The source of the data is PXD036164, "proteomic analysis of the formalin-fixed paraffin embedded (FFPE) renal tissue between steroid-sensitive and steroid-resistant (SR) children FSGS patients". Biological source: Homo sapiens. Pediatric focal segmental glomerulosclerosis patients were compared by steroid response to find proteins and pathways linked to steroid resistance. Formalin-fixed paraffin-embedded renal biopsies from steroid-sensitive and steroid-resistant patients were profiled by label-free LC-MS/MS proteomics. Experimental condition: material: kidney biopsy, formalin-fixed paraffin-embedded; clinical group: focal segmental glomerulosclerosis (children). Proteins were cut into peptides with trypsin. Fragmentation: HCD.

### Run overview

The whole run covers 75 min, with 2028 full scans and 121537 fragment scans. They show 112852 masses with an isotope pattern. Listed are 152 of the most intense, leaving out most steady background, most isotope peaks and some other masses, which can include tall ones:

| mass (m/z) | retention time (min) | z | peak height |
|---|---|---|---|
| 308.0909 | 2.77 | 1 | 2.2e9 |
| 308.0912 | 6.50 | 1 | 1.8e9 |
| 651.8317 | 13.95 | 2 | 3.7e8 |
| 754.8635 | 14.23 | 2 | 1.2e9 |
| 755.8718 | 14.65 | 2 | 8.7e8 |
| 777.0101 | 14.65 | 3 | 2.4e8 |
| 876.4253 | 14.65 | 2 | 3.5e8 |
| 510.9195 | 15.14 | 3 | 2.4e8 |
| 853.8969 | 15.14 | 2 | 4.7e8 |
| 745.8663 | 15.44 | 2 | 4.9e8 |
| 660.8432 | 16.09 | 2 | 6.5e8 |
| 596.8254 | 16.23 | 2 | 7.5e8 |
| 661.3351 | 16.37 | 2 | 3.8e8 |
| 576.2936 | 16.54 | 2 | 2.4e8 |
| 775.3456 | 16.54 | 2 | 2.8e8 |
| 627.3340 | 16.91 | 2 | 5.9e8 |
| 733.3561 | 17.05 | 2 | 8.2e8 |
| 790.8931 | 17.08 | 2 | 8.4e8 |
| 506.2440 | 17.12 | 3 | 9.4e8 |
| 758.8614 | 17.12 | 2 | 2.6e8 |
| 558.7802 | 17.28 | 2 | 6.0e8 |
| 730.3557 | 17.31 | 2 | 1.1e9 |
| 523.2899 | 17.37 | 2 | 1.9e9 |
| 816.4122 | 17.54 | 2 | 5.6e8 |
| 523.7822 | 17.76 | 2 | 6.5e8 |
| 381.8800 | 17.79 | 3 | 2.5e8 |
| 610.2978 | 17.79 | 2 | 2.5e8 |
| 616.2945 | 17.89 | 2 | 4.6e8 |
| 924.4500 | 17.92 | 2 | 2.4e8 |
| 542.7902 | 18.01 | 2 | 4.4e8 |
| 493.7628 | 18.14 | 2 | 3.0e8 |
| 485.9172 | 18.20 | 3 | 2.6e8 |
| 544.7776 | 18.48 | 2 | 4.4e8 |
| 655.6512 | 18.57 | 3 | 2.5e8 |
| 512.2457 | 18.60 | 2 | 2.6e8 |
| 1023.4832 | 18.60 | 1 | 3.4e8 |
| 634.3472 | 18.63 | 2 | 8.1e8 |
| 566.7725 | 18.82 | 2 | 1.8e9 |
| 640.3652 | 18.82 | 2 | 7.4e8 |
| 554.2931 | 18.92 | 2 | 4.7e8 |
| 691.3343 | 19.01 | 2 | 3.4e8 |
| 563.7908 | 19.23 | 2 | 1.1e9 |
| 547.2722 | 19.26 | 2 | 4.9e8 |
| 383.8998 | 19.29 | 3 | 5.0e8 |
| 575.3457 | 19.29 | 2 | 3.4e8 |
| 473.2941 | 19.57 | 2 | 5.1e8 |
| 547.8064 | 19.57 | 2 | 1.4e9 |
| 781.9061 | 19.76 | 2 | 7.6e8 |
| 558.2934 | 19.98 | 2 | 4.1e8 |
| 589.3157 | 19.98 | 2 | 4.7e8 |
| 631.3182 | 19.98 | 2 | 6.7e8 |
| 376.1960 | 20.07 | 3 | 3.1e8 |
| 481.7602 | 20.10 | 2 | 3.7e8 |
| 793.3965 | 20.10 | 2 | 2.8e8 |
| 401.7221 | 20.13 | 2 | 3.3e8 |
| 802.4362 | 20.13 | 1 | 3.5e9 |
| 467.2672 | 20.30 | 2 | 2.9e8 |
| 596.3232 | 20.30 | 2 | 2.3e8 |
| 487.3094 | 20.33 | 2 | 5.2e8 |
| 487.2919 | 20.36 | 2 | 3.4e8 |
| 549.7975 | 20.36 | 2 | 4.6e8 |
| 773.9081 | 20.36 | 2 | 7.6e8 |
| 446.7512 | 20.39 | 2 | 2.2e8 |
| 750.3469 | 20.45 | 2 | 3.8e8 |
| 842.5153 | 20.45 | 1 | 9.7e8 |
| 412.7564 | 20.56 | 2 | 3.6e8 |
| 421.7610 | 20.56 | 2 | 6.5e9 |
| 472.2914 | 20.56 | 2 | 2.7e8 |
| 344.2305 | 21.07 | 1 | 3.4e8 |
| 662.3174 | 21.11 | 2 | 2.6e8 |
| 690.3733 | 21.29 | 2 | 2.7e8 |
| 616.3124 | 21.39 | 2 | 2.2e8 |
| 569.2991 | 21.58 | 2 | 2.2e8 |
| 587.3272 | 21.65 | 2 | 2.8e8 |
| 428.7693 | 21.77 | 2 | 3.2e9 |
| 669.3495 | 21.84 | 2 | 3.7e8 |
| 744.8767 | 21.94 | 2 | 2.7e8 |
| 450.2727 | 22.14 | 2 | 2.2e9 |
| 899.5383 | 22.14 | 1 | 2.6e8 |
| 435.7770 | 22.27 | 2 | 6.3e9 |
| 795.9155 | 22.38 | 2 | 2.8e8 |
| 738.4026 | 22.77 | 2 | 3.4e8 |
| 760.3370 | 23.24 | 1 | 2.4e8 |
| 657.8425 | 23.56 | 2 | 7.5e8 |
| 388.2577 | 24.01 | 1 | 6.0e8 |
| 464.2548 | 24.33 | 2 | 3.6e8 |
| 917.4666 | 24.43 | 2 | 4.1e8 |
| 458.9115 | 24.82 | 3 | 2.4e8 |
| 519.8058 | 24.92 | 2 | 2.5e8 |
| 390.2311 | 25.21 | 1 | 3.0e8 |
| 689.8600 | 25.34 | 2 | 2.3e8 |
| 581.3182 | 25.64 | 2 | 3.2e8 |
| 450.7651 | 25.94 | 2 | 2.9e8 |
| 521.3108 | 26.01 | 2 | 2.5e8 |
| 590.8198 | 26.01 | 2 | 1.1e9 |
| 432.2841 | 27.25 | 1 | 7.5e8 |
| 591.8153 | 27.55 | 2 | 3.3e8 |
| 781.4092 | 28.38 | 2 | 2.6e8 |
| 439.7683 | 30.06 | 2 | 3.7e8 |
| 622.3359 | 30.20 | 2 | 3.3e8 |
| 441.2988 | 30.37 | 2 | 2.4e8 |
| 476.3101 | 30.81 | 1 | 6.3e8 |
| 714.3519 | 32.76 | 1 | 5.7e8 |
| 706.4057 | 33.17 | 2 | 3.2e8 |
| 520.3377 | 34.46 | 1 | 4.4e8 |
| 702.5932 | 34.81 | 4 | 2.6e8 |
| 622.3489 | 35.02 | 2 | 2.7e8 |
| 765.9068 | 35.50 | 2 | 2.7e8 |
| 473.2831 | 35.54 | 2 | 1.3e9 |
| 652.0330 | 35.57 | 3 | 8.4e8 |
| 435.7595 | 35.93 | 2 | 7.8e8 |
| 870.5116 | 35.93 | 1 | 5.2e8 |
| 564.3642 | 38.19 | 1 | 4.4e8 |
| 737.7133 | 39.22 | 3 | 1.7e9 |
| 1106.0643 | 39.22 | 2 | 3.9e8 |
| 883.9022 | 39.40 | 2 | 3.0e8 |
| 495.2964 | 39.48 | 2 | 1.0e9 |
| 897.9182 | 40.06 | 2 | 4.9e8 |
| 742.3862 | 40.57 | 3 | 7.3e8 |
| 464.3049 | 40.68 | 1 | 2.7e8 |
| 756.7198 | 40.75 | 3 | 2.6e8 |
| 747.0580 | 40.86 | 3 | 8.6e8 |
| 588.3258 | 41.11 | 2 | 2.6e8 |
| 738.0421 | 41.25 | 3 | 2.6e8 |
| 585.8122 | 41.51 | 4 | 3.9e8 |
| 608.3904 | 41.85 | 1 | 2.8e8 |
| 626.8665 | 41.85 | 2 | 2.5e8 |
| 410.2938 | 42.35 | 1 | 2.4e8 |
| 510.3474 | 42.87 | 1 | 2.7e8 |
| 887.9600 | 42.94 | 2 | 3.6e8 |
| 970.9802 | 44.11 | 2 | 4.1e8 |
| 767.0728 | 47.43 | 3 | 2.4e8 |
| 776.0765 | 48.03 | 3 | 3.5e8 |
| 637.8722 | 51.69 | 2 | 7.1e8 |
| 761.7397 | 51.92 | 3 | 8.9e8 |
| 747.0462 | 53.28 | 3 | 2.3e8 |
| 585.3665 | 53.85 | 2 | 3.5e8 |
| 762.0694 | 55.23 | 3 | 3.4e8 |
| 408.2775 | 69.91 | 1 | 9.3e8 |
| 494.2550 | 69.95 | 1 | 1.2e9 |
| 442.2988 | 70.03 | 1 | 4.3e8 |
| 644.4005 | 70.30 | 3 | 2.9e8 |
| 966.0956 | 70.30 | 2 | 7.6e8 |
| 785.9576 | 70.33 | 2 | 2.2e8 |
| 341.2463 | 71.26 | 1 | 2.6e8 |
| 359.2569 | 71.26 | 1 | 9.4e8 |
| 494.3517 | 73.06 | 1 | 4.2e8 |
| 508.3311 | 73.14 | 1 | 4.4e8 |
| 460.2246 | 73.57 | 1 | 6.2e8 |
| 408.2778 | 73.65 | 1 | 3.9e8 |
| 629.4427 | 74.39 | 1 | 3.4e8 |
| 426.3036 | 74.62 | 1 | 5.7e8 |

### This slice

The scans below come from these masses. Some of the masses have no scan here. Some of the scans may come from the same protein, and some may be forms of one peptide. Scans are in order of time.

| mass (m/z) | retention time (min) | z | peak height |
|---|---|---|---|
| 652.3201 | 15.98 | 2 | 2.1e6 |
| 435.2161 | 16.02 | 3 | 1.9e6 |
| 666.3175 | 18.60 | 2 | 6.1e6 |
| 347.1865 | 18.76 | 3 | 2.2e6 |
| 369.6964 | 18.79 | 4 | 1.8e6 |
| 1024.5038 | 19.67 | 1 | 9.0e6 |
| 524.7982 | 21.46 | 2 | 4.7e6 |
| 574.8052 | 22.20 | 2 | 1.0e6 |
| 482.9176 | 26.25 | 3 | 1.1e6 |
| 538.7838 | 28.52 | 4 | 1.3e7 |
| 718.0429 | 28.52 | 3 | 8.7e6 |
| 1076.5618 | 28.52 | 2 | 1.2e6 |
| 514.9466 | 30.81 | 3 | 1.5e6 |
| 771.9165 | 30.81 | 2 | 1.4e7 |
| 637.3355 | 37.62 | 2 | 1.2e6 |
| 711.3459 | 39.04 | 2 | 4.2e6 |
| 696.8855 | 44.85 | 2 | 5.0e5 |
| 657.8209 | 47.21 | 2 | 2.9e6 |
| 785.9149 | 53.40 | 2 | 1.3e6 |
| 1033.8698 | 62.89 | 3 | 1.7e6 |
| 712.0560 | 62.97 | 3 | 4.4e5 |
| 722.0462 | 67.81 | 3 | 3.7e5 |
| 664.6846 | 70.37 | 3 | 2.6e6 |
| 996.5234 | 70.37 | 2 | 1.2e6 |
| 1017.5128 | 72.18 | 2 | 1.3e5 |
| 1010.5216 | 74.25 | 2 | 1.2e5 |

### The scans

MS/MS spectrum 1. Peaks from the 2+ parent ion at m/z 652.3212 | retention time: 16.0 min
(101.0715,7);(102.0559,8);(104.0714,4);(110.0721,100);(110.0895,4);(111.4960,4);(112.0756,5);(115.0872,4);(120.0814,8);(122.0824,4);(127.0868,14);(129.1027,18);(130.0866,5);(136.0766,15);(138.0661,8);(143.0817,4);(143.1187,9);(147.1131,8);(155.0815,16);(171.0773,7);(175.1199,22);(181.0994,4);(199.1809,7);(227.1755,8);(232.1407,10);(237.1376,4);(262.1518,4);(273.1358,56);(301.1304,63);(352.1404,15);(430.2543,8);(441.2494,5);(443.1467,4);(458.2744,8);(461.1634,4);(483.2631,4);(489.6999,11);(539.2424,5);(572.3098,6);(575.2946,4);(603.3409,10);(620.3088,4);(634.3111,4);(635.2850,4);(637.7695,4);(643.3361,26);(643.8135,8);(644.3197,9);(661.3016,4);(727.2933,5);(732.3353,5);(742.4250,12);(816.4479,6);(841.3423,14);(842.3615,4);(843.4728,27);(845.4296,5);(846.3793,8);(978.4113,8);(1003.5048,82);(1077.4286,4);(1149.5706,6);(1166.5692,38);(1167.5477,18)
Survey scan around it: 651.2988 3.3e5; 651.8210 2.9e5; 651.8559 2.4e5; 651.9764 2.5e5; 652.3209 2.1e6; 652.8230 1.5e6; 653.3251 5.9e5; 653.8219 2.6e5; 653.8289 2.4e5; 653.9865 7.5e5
Fragment matches: 175.12 (y1), 262.15 (y2), 458.27 (y4), 742.43 (y7), 843.47 (y8), 1003.50 (y9), 1166.57 (y10), 301.13 (b2), 461.16 (b3), 441.25 (y4-NH3), 273.14 (a2), 110.07 (immonium H), 136.08 (immonium Y)
Rank 1: HYC[+57.0215]TVANPVSR (confidence 99%)

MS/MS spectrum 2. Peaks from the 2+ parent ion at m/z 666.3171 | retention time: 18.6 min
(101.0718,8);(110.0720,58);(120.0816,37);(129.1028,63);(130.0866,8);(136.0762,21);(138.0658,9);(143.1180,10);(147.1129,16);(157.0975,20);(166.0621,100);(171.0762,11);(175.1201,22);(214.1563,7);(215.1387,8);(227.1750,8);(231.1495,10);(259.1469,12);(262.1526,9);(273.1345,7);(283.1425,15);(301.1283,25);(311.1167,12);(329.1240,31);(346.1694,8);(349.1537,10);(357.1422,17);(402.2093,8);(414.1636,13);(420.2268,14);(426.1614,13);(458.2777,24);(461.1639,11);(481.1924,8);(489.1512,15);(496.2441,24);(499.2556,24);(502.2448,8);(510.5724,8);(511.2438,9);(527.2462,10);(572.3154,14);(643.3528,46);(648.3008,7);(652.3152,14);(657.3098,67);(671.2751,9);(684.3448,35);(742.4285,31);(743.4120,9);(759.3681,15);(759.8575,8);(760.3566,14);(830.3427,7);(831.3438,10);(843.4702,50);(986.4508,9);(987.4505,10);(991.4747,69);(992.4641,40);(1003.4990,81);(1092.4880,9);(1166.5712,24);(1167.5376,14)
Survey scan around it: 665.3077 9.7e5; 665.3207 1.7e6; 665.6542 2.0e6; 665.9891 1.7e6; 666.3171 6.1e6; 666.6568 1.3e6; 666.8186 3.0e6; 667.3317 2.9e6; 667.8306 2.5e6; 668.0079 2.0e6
Relative to scan 1, this peptide measures about 27.99 Da heavier. Shared peaks include that scan's y1, y2, y4, y7, y8, y9 and y10. Shifted by that mass: that scan's b2 to 329.12, b3 to 489.15.
Fragment matches: 175.12 (y1), 262.15 (y2), 458.28 (y4), 572.32 (y5), 643.35 (y6), 742.43 (y7), 843.47 (y8), 1003.50 (y9), 502.24 (y9^2), 1166.57 (y10), 166.06 (b1), 329.12 (b2), 489.15 (b3), 311.12 (b2-H2O), 138.07 (a1), 301.13 (a2), 461.16 (a3), 657.31 (p-H2O^2), 283.14 (internal ANP), 110.07 (immonium H), 136.08 (immonium Y)
Rank 1: [+27.9949]-HYC[+57.0215]TVANPVSR (confidence 90%)

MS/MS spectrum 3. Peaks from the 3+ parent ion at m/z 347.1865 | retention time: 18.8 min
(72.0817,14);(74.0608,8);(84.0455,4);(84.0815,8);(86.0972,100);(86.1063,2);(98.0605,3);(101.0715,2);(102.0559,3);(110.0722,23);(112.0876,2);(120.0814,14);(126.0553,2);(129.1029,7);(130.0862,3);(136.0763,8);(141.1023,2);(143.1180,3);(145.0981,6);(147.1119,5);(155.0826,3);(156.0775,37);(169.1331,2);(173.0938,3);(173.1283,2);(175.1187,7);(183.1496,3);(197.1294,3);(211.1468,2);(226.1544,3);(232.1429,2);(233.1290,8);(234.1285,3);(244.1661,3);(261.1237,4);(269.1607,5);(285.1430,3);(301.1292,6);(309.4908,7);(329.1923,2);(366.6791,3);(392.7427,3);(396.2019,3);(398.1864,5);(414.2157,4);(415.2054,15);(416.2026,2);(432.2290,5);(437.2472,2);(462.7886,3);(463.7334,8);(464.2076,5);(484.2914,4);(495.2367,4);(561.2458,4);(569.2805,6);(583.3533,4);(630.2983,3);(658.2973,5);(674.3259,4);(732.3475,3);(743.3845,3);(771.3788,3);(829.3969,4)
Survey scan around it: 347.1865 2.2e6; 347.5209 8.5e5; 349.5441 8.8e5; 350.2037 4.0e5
Fragment matches: 156.08 (y1), 269.16 (y2), 432.23 (y3), 569.28 (y4), 285.14 (y4^2), 732.35 (y5), 366.68 (y5^2), 829.40 (y6), 415.21 (y6^2), 463.73 (y7^2), 309.49 (y7^3), 211.15 (b2), 771.38 (b6), 414.22 (y3-H2O), 183.15 (a2), 743.38 (a6), 233.13 (internal PY-CO), 261.12 (internal PY), 301.13 (internal YH), 398.19 (internal PYH), 495.24 (internal PPYH), 561.25 (internal PYHY), 658.30 (internal PPYHY), 86.10 (immonium L/I), 110.07 (immonium H), 136.08 (immonium Y)
Rank 1: IPPYHYIH (confidence 99%)

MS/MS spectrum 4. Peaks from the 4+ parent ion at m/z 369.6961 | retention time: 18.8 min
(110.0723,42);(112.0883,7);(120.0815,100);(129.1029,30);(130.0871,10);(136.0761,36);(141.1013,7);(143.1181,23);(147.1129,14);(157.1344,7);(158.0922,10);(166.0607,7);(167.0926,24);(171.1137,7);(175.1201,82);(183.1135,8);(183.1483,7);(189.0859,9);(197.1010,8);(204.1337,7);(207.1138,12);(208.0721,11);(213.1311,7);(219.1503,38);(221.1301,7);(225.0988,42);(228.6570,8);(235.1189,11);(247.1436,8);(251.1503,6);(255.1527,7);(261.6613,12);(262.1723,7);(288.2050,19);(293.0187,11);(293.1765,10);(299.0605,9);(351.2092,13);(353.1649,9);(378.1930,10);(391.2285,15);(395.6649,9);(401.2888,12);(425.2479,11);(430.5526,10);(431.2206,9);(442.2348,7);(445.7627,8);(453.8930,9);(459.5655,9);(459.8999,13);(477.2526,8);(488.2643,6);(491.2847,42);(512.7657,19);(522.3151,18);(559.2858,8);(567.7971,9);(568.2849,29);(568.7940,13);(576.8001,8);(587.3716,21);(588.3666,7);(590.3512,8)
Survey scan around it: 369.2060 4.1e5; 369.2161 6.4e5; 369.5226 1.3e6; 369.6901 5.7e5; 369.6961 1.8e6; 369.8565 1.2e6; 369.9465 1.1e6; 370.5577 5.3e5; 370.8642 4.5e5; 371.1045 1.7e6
Fragment matches: 175.12 (y1), 288.21 (y2), 401.29 (y3), 587.37 (y4), 391.23 (y5^2), 477.25 (y7^2), 512.77 (y8^2), 576.80 (y9^2), 430.55 (y10^3), 459.57 (y11^3), 158.09 (y1-NH3), 567.80 (y9-H2O^2), 568.28 (y9-NH3^2), 110.07 (immonium H), 112.09 (immonium R-NH3), 459.90 (y11^3 iso1)
Rank 1: VSHQAGDH[+57.0215]WLIR (confidence 85%); anything else (confidence 15%)

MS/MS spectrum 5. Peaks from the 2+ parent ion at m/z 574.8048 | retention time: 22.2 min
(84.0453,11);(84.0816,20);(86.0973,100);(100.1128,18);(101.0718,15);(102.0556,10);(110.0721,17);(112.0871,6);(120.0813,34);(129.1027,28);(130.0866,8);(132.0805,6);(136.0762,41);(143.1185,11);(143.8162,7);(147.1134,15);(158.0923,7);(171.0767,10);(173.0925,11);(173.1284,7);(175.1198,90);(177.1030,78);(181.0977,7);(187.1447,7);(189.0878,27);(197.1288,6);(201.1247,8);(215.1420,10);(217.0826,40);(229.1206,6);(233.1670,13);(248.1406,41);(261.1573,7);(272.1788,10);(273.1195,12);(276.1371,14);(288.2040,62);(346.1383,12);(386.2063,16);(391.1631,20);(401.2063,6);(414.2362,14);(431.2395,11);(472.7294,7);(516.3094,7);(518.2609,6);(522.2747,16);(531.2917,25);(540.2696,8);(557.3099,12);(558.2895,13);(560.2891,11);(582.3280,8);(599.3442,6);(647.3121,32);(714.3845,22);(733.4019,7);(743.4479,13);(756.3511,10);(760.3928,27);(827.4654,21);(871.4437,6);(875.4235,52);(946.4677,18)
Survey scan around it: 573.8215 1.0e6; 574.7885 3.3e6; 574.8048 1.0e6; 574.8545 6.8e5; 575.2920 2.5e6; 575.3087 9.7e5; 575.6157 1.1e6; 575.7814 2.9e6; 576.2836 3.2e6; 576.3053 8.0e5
Fragment matches: 147.11 (y1), 518.26 (y4), 647.31 (y5), 760.39 (y6), 261.16 (b2), 129.10 (y1-H2O), 130.09 (y1-NH3), 233.17 (a2), 84.05 (immonium E-H2O), 84.08 (immonium K-NH3), 86.10 (immonium L/I), 101.07 (immonium Q), 102.06 (immonium E), 120.08 (immonium F)
Rank 1: IFQLEQENK (confidence 99%)

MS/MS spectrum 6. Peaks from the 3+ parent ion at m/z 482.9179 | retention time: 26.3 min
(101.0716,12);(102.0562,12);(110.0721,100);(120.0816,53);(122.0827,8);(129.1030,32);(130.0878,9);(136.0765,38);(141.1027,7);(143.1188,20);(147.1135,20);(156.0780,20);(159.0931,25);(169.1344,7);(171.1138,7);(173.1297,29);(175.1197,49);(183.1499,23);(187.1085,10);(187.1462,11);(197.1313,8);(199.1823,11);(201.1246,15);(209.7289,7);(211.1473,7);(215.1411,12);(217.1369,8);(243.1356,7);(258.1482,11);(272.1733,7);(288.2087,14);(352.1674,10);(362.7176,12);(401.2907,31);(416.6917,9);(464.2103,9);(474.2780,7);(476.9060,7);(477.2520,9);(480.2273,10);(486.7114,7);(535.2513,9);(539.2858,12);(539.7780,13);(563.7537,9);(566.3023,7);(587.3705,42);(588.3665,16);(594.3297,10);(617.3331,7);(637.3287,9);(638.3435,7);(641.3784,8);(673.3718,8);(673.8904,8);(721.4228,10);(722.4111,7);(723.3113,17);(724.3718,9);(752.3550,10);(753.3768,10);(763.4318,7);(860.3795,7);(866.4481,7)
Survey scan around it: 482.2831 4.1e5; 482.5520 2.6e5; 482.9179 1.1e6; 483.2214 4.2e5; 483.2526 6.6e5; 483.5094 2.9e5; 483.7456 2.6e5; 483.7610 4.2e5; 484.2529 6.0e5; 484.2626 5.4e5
Against scan 4, this peptide measures about 29.02 Da lighter. Shared peaks include scan 4's y1, y2, y3 and y4.
Fragment matches: 175.12 (y1), 288.21 (y2), 401.29 (y3), 587.37 (y4), 362.72 (y5^2), 352.17 (b3), 480.23 (b4), 723.31 (b7), 860.38 (b8), 539.29 (y9-H2O^2), 539.78 (y9-NH3^2), 187.11 (a2), 476.91 (p-H2O^3), 101.07 (immonium Q), 110.07 (immonium H), 159.09 (immonium W)
Rank 1: [+27.9949]-VSHQAGDHWLIR (confidence 85%); anything else (confidence 15%)

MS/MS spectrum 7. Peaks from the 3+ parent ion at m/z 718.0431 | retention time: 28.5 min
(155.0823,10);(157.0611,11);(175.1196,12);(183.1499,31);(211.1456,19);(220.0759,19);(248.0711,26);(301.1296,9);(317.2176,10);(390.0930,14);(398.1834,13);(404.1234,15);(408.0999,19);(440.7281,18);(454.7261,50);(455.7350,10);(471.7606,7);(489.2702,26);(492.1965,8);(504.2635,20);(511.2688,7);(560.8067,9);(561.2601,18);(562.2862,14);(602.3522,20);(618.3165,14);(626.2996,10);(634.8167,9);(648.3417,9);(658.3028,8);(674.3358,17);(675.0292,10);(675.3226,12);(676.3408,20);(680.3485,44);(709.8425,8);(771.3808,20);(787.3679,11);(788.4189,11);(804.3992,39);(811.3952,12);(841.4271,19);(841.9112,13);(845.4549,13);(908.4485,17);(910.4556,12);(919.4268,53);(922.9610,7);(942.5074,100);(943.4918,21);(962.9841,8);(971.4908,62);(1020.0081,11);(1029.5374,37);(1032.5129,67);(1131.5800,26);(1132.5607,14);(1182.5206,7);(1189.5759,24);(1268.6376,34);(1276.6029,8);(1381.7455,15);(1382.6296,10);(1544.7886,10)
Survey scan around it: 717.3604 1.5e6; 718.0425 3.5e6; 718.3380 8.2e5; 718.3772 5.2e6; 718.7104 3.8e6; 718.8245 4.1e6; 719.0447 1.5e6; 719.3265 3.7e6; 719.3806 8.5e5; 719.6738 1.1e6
Compared with scan 3, the neutral mass is about 1112.57 Da heavier. Recurring here: that scan's b2 and b6. Shifted by that mass, divided by the ion's charge: that scan's y1 to 1268.64 (y11 here), y3 to 1544.79 (y13 here), y4^2 to 841.43 (y14^2 here), y5^2 to 922.96 (y15^2 here), y6^2 to 971.49 (y16^2 here).
Fragment matches: 175.12 (y1), 676.34 (y6), 804.40 (y7), 919.43 (y8), 1032.51 (y9), 1131.58 (y10), 1268.64 (y11), 634.82 (y11^2), 1544.79 (y13), 841.43 (y14^2), 922.96 (y15^2), 971.49 (y16^2), 1020.01 (y17^2), 680.35 (y17^3), 211.15 (b2), 771.38 (b6), 511.27 (b8^2), 560.81 (b9^2), 787.37 (y7-NH3), 183.15 (a2), 301.13 (internal YH), 398.18 (internal PYH), 658.30 (internal PPYHY), 674.34 (internal PYHYI), 811.40 (internal PYHYIH)
Rank 1: IPPYHYIHVLDQNSNVSR (confidence 99%)
Probably mixed in: C[+57.0215]SC[+57.0215]SPGWIGDGIK (2+, m/z 718.82): 248.07 (b2), 317.22 (y3), 408.10 (b3), 489.27 (y5), 602.35 (y6), 845.45 (y8), 942.51 (y9), 1029.54 (y10), 1189.58 (y11), 1276.60 (y12)

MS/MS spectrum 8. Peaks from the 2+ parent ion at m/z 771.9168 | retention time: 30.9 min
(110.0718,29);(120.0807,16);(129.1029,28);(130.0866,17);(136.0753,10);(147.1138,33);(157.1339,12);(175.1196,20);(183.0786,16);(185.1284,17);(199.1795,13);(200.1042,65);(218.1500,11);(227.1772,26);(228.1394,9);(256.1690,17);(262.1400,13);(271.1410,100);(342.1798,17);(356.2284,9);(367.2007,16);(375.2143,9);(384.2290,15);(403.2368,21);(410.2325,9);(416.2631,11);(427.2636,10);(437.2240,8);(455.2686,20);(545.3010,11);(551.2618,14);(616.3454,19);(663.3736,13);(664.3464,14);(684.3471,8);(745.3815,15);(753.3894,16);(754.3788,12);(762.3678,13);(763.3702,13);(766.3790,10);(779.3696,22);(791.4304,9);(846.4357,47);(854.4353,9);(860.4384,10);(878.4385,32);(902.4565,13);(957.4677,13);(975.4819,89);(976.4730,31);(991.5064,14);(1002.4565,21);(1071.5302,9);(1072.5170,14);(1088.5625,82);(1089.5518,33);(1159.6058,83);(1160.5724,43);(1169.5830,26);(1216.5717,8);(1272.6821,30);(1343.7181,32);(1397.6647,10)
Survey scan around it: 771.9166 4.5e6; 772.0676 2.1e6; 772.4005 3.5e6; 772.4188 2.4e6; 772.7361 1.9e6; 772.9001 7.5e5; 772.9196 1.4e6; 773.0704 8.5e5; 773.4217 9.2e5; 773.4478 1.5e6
Fragment matches: 175.12 (y1), 416.26 (y3), 545.30 (y4), 616.35 (y5), 745.38 (y6), 846.44 (y7), 975.48 (y8), 1088.56 (y9), 1159.61 (y10), 1272.68 (y11), 1343.72 (y12), 200.10 (b2), 271.14 (b3), 384.23 (b4), 455.27 (b5), 957.47 (y8-H2O), 1071.53 (y9-NH3), 183.08 (b2-NH3), 367.20 (b4-NH3), 356.23 (a4), 157.13 (internal AL-CO), 185.13 (internal AL), 256.17 (internal ALA)
Rank 1: AQALAIETEAELQR (confidence 99%)

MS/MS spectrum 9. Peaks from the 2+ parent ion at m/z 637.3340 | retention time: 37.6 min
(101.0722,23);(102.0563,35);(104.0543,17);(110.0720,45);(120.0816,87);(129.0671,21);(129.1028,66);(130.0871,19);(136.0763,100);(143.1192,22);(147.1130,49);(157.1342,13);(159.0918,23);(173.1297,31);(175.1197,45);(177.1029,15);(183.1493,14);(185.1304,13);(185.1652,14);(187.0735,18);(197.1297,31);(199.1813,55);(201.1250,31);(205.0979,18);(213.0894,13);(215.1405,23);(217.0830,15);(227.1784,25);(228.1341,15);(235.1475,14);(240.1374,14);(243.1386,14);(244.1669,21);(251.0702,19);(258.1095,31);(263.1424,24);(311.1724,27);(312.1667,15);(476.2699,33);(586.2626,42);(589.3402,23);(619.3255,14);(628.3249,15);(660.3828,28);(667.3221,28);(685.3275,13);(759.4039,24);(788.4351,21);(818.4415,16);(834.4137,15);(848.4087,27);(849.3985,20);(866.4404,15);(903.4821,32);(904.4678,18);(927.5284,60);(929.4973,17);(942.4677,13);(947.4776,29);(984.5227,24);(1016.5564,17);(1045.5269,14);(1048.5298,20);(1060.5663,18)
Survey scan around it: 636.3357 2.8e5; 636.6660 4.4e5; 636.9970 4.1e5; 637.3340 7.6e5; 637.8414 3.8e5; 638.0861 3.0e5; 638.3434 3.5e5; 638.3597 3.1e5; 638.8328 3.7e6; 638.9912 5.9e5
Fragment matches: 263.14 (y2), 476.27 (y4), 589.34 (y5), 660.38 (y6), 788.44 (y7), 903.48 (y8), 1016.56 (y9), 129.07 (b2), 258.11 (b3), 685.33 (b7), 667.32 (b7-H2O), 101.07 (a2), 628.32 (p-H2O^2), 102.06 (immonium E), 120.08 (immonium F)
Rank 1: AGELDQALGRPF (confidence 99%)

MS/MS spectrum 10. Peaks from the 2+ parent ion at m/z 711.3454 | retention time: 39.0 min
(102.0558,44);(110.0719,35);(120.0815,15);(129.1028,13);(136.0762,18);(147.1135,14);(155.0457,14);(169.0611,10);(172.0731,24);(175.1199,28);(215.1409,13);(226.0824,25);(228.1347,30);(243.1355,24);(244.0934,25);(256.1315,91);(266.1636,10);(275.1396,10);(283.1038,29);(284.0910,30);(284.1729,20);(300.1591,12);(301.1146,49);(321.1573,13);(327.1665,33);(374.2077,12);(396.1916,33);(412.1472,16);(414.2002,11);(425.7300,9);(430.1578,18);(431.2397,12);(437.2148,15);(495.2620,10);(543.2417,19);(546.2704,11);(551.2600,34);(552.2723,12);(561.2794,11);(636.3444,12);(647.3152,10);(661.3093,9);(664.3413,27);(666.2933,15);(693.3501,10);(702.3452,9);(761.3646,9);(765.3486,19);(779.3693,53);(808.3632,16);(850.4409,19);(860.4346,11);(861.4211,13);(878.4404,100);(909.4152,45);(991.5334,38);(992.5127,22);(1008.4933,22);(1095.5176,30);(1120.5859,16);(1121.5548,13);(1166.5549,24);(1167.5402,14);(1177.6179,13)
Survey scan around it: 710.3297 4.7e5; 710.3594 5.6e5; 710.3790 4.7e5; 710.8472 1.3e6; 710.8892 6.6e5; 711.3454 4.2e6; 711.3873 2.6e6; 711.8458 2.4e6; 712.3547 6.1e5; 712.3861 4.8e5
Fragment matches: 147.11 (y1), 284.17 (y2), 431.24 (y3), 546.27 (y4), 808.36 (y6), 909.42 (y7), 1095.52 (y9), 1166.55 (y10), 256.13 (b3), 327.17 (b4), 414.20 (b5), 129.10 (y1-H2O), 266.16 (y2-H2O), 396.19 (b5-H2O), 495.26 (b6-H2O), 228.13 (a3), 110.07 (immonium H), 120.08 (immonium F)
Rank 1: [+27.9949]-GAVASVTFDDFHK (confidence 35%); anything else (confidence 65%)

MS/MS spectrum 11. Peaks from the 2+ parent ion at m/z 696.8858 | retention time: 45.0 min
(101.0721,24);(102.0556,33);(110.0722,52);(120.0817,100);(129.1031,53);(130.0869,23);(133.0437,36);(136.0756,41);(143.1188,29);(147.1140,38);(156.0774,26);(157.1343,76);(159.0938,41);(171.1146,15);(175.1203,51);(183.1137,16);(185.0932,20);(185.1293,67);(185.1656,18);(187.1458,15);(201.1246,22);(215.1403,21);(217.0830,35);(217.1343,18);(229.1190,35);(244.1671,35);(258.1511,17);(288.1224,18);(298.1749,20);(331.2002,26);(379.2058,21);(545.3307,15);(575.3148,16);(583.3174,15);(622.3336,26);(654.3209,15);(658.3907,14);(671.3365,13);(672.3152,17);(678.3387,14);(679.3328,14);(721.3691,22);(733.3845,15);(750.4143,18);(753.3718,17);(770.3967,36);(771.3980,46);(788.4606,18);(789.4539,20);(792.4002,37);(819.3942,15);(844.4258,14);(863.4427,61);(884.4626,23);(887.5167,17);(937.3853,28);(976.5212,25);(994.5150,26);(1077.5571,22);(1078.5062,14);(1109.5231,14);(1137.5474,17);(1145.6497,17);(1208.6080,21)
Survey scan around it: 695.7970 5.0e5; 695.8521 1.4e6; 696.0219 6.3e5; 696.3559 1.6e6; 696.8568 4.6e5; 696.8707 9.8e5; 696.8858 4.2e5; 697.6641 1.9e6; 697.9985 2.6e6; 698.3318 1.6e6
Fragment matches: 175.12 (y1), 379.21 (y3), 721.37 (y6), 792.40 (y7), 863.44 (y8), 976.52 (y9), 1077.56 (y10), 185.09 (b2-H2O), 298.17 (b3-H2O), 101.07 (immonium Q), 120.08 (immonium F)
Rank 1: TTLTLAAVQDGFR (confidence 99%)

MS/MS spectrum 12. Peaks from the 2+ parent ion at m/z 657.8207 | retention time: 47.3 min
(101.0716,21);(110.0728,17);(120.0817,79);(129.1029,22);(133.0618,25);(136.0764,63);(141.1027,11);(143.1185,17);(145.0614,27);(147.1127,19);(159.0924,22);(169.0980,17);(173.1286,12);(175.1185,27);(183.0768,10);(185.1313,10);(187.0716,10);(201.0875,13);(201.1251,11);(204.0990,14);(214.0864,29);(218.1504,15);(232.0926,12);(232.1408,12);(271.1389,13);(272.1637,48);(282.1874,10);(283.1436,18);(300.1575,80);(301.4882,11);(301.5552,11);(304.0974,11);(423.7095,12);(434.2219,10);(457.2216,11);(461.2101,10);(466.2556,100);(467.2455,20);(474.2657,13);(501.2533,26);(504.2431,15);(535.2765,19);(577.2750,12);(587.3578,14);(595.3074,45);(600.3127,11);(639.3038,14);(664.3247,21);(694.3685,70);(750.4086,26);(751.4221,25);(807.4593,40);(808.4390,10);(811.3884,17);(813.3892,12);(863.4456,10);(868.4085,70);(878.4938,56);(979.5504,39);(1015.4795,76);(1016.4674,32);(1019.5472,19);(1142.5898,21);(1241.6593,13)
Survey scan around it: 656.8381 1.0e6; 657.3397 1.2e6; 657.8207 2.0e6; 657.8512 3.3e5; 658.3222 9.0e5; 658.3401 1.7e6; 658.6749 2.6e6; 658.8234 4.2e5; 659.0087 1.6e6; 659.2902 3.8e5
Fragment matches: 147.11 (y1), 218.15 (y2), 434.22 (y4), 535.28 (y5), 664.32 (y6), 811.39 (y7), 868.41 (y8), 1015.48 (y9), 201.09 (b2), 300.16 (b3), 504.24 (b5), 129.10 (y1-H2O), 201.13 (y2-NH3), 183.08 (b2-H2O), 272.16 (a3), 120.08 (immonium F)
Rank 1: [+27.9949]-TAVFGFETSEAK (confidence 85%); anything else (confidence 15%)

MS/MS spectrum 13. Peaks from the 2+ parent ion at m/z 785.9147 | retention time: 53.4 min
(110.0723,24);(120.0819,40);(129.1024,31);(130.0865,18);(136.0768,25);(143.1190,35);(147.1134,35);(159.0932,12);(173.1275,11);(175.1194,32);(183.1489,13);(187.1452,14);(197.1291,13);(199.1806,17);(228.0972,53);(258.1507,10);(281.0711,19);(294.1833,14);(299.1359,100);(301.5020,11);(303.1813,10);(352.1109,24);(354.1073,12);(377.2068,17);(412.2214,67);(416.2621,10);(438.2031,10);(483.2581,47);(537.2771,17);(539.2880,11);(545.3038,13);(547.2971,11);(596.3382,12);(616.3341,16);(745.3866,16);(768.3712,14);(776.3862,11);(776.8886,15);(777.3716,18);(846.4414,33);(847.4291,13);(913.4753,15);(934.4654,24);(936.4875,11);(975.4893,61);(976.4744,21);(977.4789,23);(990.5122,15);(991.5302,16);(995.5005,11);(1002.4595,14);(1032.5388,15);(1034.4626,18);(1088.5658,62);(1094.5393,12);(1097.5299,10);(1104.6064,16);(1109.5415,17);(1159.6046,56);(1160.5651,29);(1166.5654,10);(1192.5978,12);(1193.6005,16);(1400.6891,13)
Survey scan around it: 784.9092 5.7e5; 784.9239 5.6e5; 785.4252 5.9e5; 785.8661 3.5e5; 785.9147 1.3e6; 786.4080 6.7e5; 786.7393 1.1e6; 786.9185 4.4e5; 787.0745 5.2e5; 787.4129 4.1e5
Compared with scan 8, the neutral mass is about 28.00 Da heavier. Shared peaks include scan 8's y3, y4, y5, y6, y7, y8, y9 and y10. Shifted by that mass: that scan's b2 to 228.10, b3 to 299.14, b4 to 412.22, b5 to 483.26.
Fragment matches: 175.12 (y1), 303.18 (y2), 416.26 (y3), 545.30 (y4), 616.33 (y5), 745.39 (y6), 846.44 (y7), 975.49 (y8), 1088.57 (y9), 1159.60 (y10), 228.10 (b2), 299.14 (b3), 412.22 (b4), 483.26 (b5), 596.34 (b6), 776.89 (p-H2O^2)
Rank 1: [+27.9949]-AQALAIETEAELQR (confidence 90%)

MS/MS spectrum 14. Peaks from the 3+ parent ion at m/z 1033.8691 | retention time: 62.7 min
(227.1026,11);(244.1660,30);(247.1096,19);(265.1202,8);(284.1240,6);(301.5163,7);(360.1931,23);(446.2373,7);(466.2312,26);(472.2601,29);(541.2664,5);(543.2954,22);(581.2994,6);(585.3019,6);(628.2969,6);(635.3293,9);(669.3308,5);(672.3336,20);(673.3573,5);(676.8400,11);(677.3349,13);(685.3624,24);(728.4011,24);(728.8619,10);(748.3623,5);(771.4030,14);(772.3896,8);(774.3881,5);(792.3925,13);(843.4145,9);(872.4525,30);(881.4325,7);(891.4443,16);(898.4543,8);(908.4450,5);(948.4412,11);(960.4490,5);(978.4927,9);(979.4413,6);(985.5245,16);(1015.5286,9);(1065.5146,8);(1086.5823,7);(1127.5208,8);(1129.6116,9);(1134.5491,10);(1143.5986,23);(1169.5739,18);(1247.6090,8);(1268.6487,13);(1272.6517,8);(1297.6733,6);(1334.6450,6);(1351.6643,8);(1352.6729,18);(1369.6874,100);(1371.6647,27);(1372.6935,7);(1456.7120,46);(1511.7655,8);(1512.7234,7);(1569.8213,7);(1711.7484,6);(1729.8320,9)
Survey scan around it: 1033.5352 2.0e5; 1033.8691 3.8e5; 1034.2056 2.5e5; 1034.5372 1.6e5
Fragment matches: 244.17 (y2), 472.26 (y4), 543.30 (y5), 672.33 (y6), 771.40 (y7), 872.45 (y8), 985.52 (y9), 1086.58 (y10), 1143.60 (y11), 1272.65 (y12), 1369.69 (y13), 685.36 (y13^2), 1456.71 (y14), 728.86 (y14^2), 1569.82 (y15), 265.12 (b2), 728.40 (b7), 843.41 (b8), 1169.57 (b11), 1268.65 (b12), 1729.83 (b17), 1352.67 (y13-NH3), 676.84 (y13-NH3^2), 247.11 (b2-H2O), 360.19 (b3-H2O), 1511.77 (b15-H2O), 1512.72 (b15-NH3), 227.10 (internal PE), 284.12 (internal PEG), 466.23 (internal PPGVD)
Rank 1: YTLPPGVDPTQVSSSLSPEGTLTVEAPMPK at M+1 (confidence 90%)

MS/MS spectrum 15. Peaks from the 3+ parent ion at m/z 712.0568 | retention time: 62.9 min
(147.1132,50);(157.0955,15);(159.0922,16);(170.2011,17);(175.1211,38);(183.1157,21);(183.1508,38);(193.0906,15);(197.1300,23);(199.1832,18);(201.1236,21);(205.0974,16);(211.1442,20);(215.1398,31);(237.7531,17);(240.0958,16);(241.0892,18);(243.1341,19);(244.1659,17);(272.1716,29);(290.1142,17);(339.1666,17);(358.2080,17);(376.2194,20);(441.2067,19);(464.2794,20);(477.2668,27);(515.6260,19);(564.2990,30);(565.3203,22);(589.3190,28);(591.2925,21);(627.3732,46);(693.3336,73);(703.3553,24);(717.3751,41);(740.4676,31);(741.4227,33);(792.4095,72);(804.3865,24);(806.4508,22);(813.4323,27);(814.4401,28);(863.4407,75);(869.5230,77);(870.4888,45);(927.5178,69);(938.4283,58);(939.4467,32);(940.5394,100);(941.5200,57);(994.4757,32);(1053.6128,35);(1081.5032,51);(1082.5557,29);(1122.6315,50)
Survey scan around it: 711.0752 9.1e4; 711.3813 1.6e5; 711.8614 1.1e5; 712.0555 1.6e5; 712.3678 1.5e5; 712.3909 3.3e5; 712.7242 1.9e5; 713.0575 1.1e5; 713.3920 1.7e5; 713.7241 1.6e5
Fragment matches: 147.11 (y1), 376.22 (y4), 477.27 (y5), 564.30 (y6), 693.33 (y7), 792.41 (y8), 863.44 (y9), 994.48 (y10), 1081.50 (y11), 627.37 (b5), 740.47 (b6), 940.54 (b8), 1053.61 (b9), 201.12 (y2-NH3), 358.21 (y4-H2O), 1122.63 (b10-H2O), 244.17 (a2), 215.14 (internal EL-CO), 243.13 (internal EL), 290.11 (internal SMA)
Rank 1: K[+14.0157]ELLELEALSMAVESTGTAK (confidence 55%); KELLE[+14.0157]LEALSMAVESTGTAK (confidence 15%); KE[+14.0157]LLELEALSMAVESTGTAK (confidence 15%); anything else (confidence 15%)

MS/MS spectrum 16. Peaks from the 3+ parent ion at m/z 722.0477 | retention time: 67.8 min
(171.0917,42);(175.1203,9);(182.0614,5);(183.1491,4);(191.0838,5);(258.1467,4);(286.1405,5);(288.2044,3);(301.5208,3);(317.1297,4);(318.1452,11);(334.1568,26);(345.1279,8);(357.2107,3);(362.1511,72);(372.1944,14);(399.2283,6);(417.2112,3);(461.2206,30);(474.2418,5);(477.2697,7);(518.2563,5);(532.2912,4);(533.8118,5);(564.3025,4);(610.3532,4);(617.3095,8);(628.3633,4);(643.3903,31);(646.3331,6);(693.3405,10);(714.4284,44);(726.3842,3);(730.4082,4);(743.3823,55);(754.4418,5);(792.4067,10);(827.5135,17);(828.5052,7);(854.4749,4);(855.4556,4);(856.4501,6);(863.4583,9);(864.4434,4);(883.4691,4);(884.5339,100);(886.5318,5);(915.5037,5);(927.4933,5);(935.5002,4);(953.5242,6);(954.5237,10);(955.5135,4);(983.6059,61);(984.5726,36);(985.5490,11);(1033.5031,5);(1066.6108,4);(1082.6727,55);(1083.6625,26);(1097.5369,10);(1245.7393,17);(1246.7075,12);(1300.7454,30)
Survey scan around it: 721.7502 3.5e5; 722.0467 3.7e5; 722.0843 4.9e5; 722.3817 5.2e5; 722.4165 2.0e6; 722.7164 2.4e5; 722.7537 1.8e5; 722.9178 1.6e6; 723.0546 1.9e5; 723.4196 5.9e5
Fragment matches: 477.27 (y5), 564.30 (y6), 693.34 (y7), 792.41 (y8), 863.46 (y9), 1097.54 (y11), 286.14 (b2), 399.23 (b3), 754.44 (b6), 883.47 (b7), 954.52 (b8), 258.15 (a2)
Rank 1: K[+27.9949]ELLELEALSM[+15.9949]AVESTGTAK (confidence 35%); anything else (confidence 65%)

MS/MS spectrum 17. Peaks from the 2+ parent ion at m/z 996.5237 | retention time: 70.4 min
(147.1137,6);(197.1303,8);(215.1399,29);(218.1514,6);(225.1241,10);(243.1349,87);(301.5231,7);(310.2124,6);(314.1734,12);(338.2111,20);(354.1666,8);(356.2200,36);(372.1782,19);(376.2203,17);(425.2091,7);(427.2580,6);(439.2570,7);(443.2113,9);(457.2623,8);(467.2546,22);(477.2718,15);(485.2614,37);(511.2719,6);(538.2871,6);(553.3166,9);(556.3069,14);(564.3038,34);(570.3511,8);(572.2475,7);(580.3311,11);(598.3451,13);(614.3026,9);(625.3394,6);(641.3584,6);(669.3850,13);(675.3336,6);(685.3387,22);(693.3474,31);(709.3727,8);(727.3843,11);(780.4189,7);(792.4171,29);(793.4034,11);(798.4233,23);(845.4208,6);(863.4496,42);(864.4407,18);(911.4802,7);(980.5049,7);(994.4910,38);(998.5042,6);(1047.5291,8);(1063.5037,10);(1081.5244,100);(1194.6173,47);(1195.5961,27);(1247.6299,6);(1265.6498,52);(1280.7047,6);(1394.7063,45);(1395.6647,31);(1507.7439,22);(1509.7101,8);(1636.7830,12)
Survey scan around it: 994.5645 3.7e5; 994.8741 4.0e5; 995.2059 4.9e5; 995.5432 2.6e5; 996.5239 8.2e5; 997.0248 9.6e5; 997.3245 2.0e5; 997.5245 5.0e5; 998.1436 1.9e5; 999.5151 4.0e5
Fragment matches: 147.11 (y1), 218.15 (y2), 376.22 (y4), 477.27 (y5), 564.30 (y6), 693.35 (y7), 792.42 (y8), 863.45 (y9), 994.49 (y10), 1081.52 (y11), 1194.62 (y12), 1265.65 (y13), 1394.71 (y14), 1507.74 (y15), 1636.78 (y16), 243.13 (b2), 356.22 (b3), 485.26 (b4), 598.35 (b5), 727.38 (b6), 798.42 (b7), 675.33 (y7-H2O), 845.42 (y9-H2O), 1063.50 (y11-H2O), 1247.63 (y13-H2O), 225.12 (b2-H2O), 338.21 (b3-H2O), 467.25 (b4-H2O), 580.33 (b5-H2O), 709.37 (b6-H2O), 780.42 (b7-H2O), 215.14 (a2), 570.35 (a5), 314.17 (internal LEA), 354.17 (internal ELE-H2O), 372.18 (internal ELE), 427.26 (internal LEAL)
Rank 1: ELLELEALSMAVESTGTAK (confidence 99%)

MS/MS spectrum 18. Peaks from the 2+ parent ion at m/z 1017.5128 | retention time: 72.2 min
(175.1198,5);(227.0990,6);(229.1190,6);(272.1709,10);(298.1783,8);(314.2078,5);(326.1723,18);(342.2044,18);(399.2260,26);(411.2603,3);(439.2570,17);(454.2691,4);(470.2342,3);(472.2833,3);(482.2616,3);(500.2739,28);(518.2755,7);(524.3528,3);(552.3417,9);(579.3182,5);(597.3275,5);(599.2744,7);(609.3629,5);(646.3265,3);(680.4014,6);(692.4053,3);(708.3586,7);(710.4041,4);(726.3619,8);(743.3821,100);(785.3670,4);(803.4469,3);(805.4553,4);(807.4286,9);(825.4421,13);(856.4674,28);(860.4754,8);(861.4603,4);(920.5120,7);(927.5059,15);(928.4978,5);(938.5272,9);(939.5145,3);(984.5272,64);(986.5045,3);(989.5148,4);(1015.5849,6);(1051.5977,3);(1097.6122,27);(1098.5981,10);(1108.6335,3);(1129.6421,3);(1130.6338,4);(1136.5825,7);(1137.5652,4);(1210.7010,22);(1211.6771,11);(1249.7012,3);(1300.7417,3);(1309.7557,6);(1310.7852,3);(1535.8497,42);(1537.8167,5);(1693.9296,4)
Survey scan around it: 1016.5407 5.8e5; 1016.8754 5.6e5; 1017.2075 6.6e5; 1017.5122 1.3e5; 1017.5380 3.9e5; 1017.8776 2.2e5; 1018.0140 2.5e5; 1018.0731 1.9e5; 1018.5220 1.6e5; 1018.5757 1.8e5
Fragment matches: 175.12 (y1), 272.17 (y2), 803.45 (y7), 860.48 (y8), 989.51 (y9), 1136.58 (y10), 298.18 (b3), 470.23 (b5), 599.27 (b6)
Rank 1: [+27.9949]-VVAGDEWLFEGPGTYIPR (confidence 40%); anything else (confidence 60%)

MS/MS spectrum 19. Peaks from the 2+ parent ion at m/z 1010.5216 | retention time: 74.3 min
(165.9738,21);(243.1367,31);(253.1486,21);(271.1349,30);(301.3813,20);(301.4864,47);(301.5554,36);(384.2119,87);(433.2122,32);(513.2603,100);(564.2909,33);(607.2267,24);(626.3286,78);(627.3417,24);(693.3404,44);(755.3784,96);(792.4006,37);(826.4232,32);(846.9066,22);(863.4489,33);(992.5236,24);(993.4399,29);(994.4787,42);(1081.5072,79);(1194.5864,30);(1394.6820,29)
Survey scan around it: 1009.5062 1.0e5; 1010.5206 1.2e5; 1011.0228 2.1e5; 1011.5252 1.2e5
Against scan 17, the neutral mass is about 28.00 Da heavier. The peaks in common include that scan's y6, y7, y8, y9, y10, y11 and y14. Shifted by that mass: scan 17's b3 to 384.21, b4 to 513.26, b5 to 626.33, b6 to 755.38, b7 to 826.42.
Fragment matches: 564.29 (y6), 693.34 (y7), 792.40 (y8), 863.45 (y9), 994.48 (y10), 1081.51 (y11), 1194.59 (y12), 1394.68 (y14), 384.21 (b3), 513.26 (b4), 626.33 (b5), 755.38 (b6), 826.42 (b7), 243.14 (a2)
Rank 1: [+27.9949]-ELLELEALSMAVESTGTAK (confidence 90%)

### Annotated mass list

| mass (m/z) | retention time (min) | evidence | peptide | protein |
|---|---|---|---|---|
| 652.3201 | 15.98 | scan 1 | HYC[+57.0215]TVANPVSR | MVP |
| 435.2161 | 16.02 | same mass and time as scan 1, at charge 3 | HYC[+57.0215]TVANPVSR | MVP |
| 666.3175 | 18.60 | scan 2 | [+27.9949]-HYC[+57.0215]TVANPVSR | MVP |
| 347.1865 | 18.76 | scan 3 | IPPYHYIH | MVP |
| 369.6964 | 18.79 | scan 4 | VSHQAGDH[+57.0215]WLIR | MVP |
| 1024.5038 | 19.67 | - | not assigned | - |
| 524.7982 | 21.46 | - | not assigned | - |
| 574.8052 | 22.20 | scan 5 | IFQLEQENK | FGFR1OP2 |
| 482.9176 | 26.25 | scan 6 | [+27.9949]-VSHQAGDHWLIR | MVP |
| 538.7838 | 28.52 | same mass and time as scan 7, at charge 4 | IPPYHYIHVLDQNSNVSR | MVP |
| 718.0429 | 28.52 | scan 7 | IPPYHYIHVLDQNSNVSR | MVP |
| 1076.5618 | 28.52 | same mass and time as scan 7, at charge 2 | IPPYHYIHVLDQNSNVSR | MVP |
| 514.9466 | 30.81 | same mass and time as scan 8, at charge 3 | AQALAIETEAELQR | MVP |
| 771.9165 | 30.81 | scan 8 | AQALAIETEAELQR | MVP |
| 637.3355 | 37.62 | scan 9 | AGELDQALGRPF | RTKN |
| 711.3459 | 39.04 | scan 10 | [+27.9949]-GAVASVTFDDFHK (only a guess) | MVP, if the peptide is right |
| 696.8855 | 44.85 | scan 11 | TTLTLAAVQDGFR | RTKN |
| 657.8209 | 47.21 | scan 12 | [+27.9949]-TAVFGFETSEAK | MVP |
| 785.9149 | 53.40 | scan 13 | [+27.9949]-AQALAIETEAELQR | MVP |
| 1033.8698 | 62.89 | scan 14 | YTLPPGVDPTQVSSSLSPEGTLTVEAPMPK at M+1 | HSPB1 |
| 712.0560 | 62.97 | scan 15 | K[+14.0157]ELLELEALSMAVESTGTAK (site uncertain) | MVP |
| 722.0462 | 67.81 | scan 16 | K[+27.9949]ELLELEALSM[+15.9949]AVESTGTAK (only a guess) | MVP, if the peptide is right |
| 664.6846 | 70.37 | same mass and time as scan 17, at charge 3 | ELLELEALSMAVESTGTAK | MVP |
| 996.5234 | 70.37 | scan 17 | ELLELEALSMAVESTGTAK | MVP |
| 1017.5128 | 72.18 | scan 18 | [+27.9949]-VVAGDEWLFEGPGTYIPR (only a guess) | MVP, if the peptide is right |
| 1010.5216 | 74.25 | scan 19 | [+27.9949]-ELLELEALSMAVESTGTAK | MVP |

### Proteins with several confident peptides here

- Scans 1, 2, 3, 4, 6, 7, 8, 12, 13, 15, 17 and 19: 8 peptides of Major vault protein (MVP, Q14764). These scans cover residues 10-27, 57-67, 349-360, 601-612, 704-723 and 748-761 of its 893 residues. Scans 10, 16 and 18 may belong here too.
- Scans 9 and 11: 2 peptides of Rhotekin (RTKN, Q9BST9). These scans cover residues 262-274 and 368-379 of its 563 residues.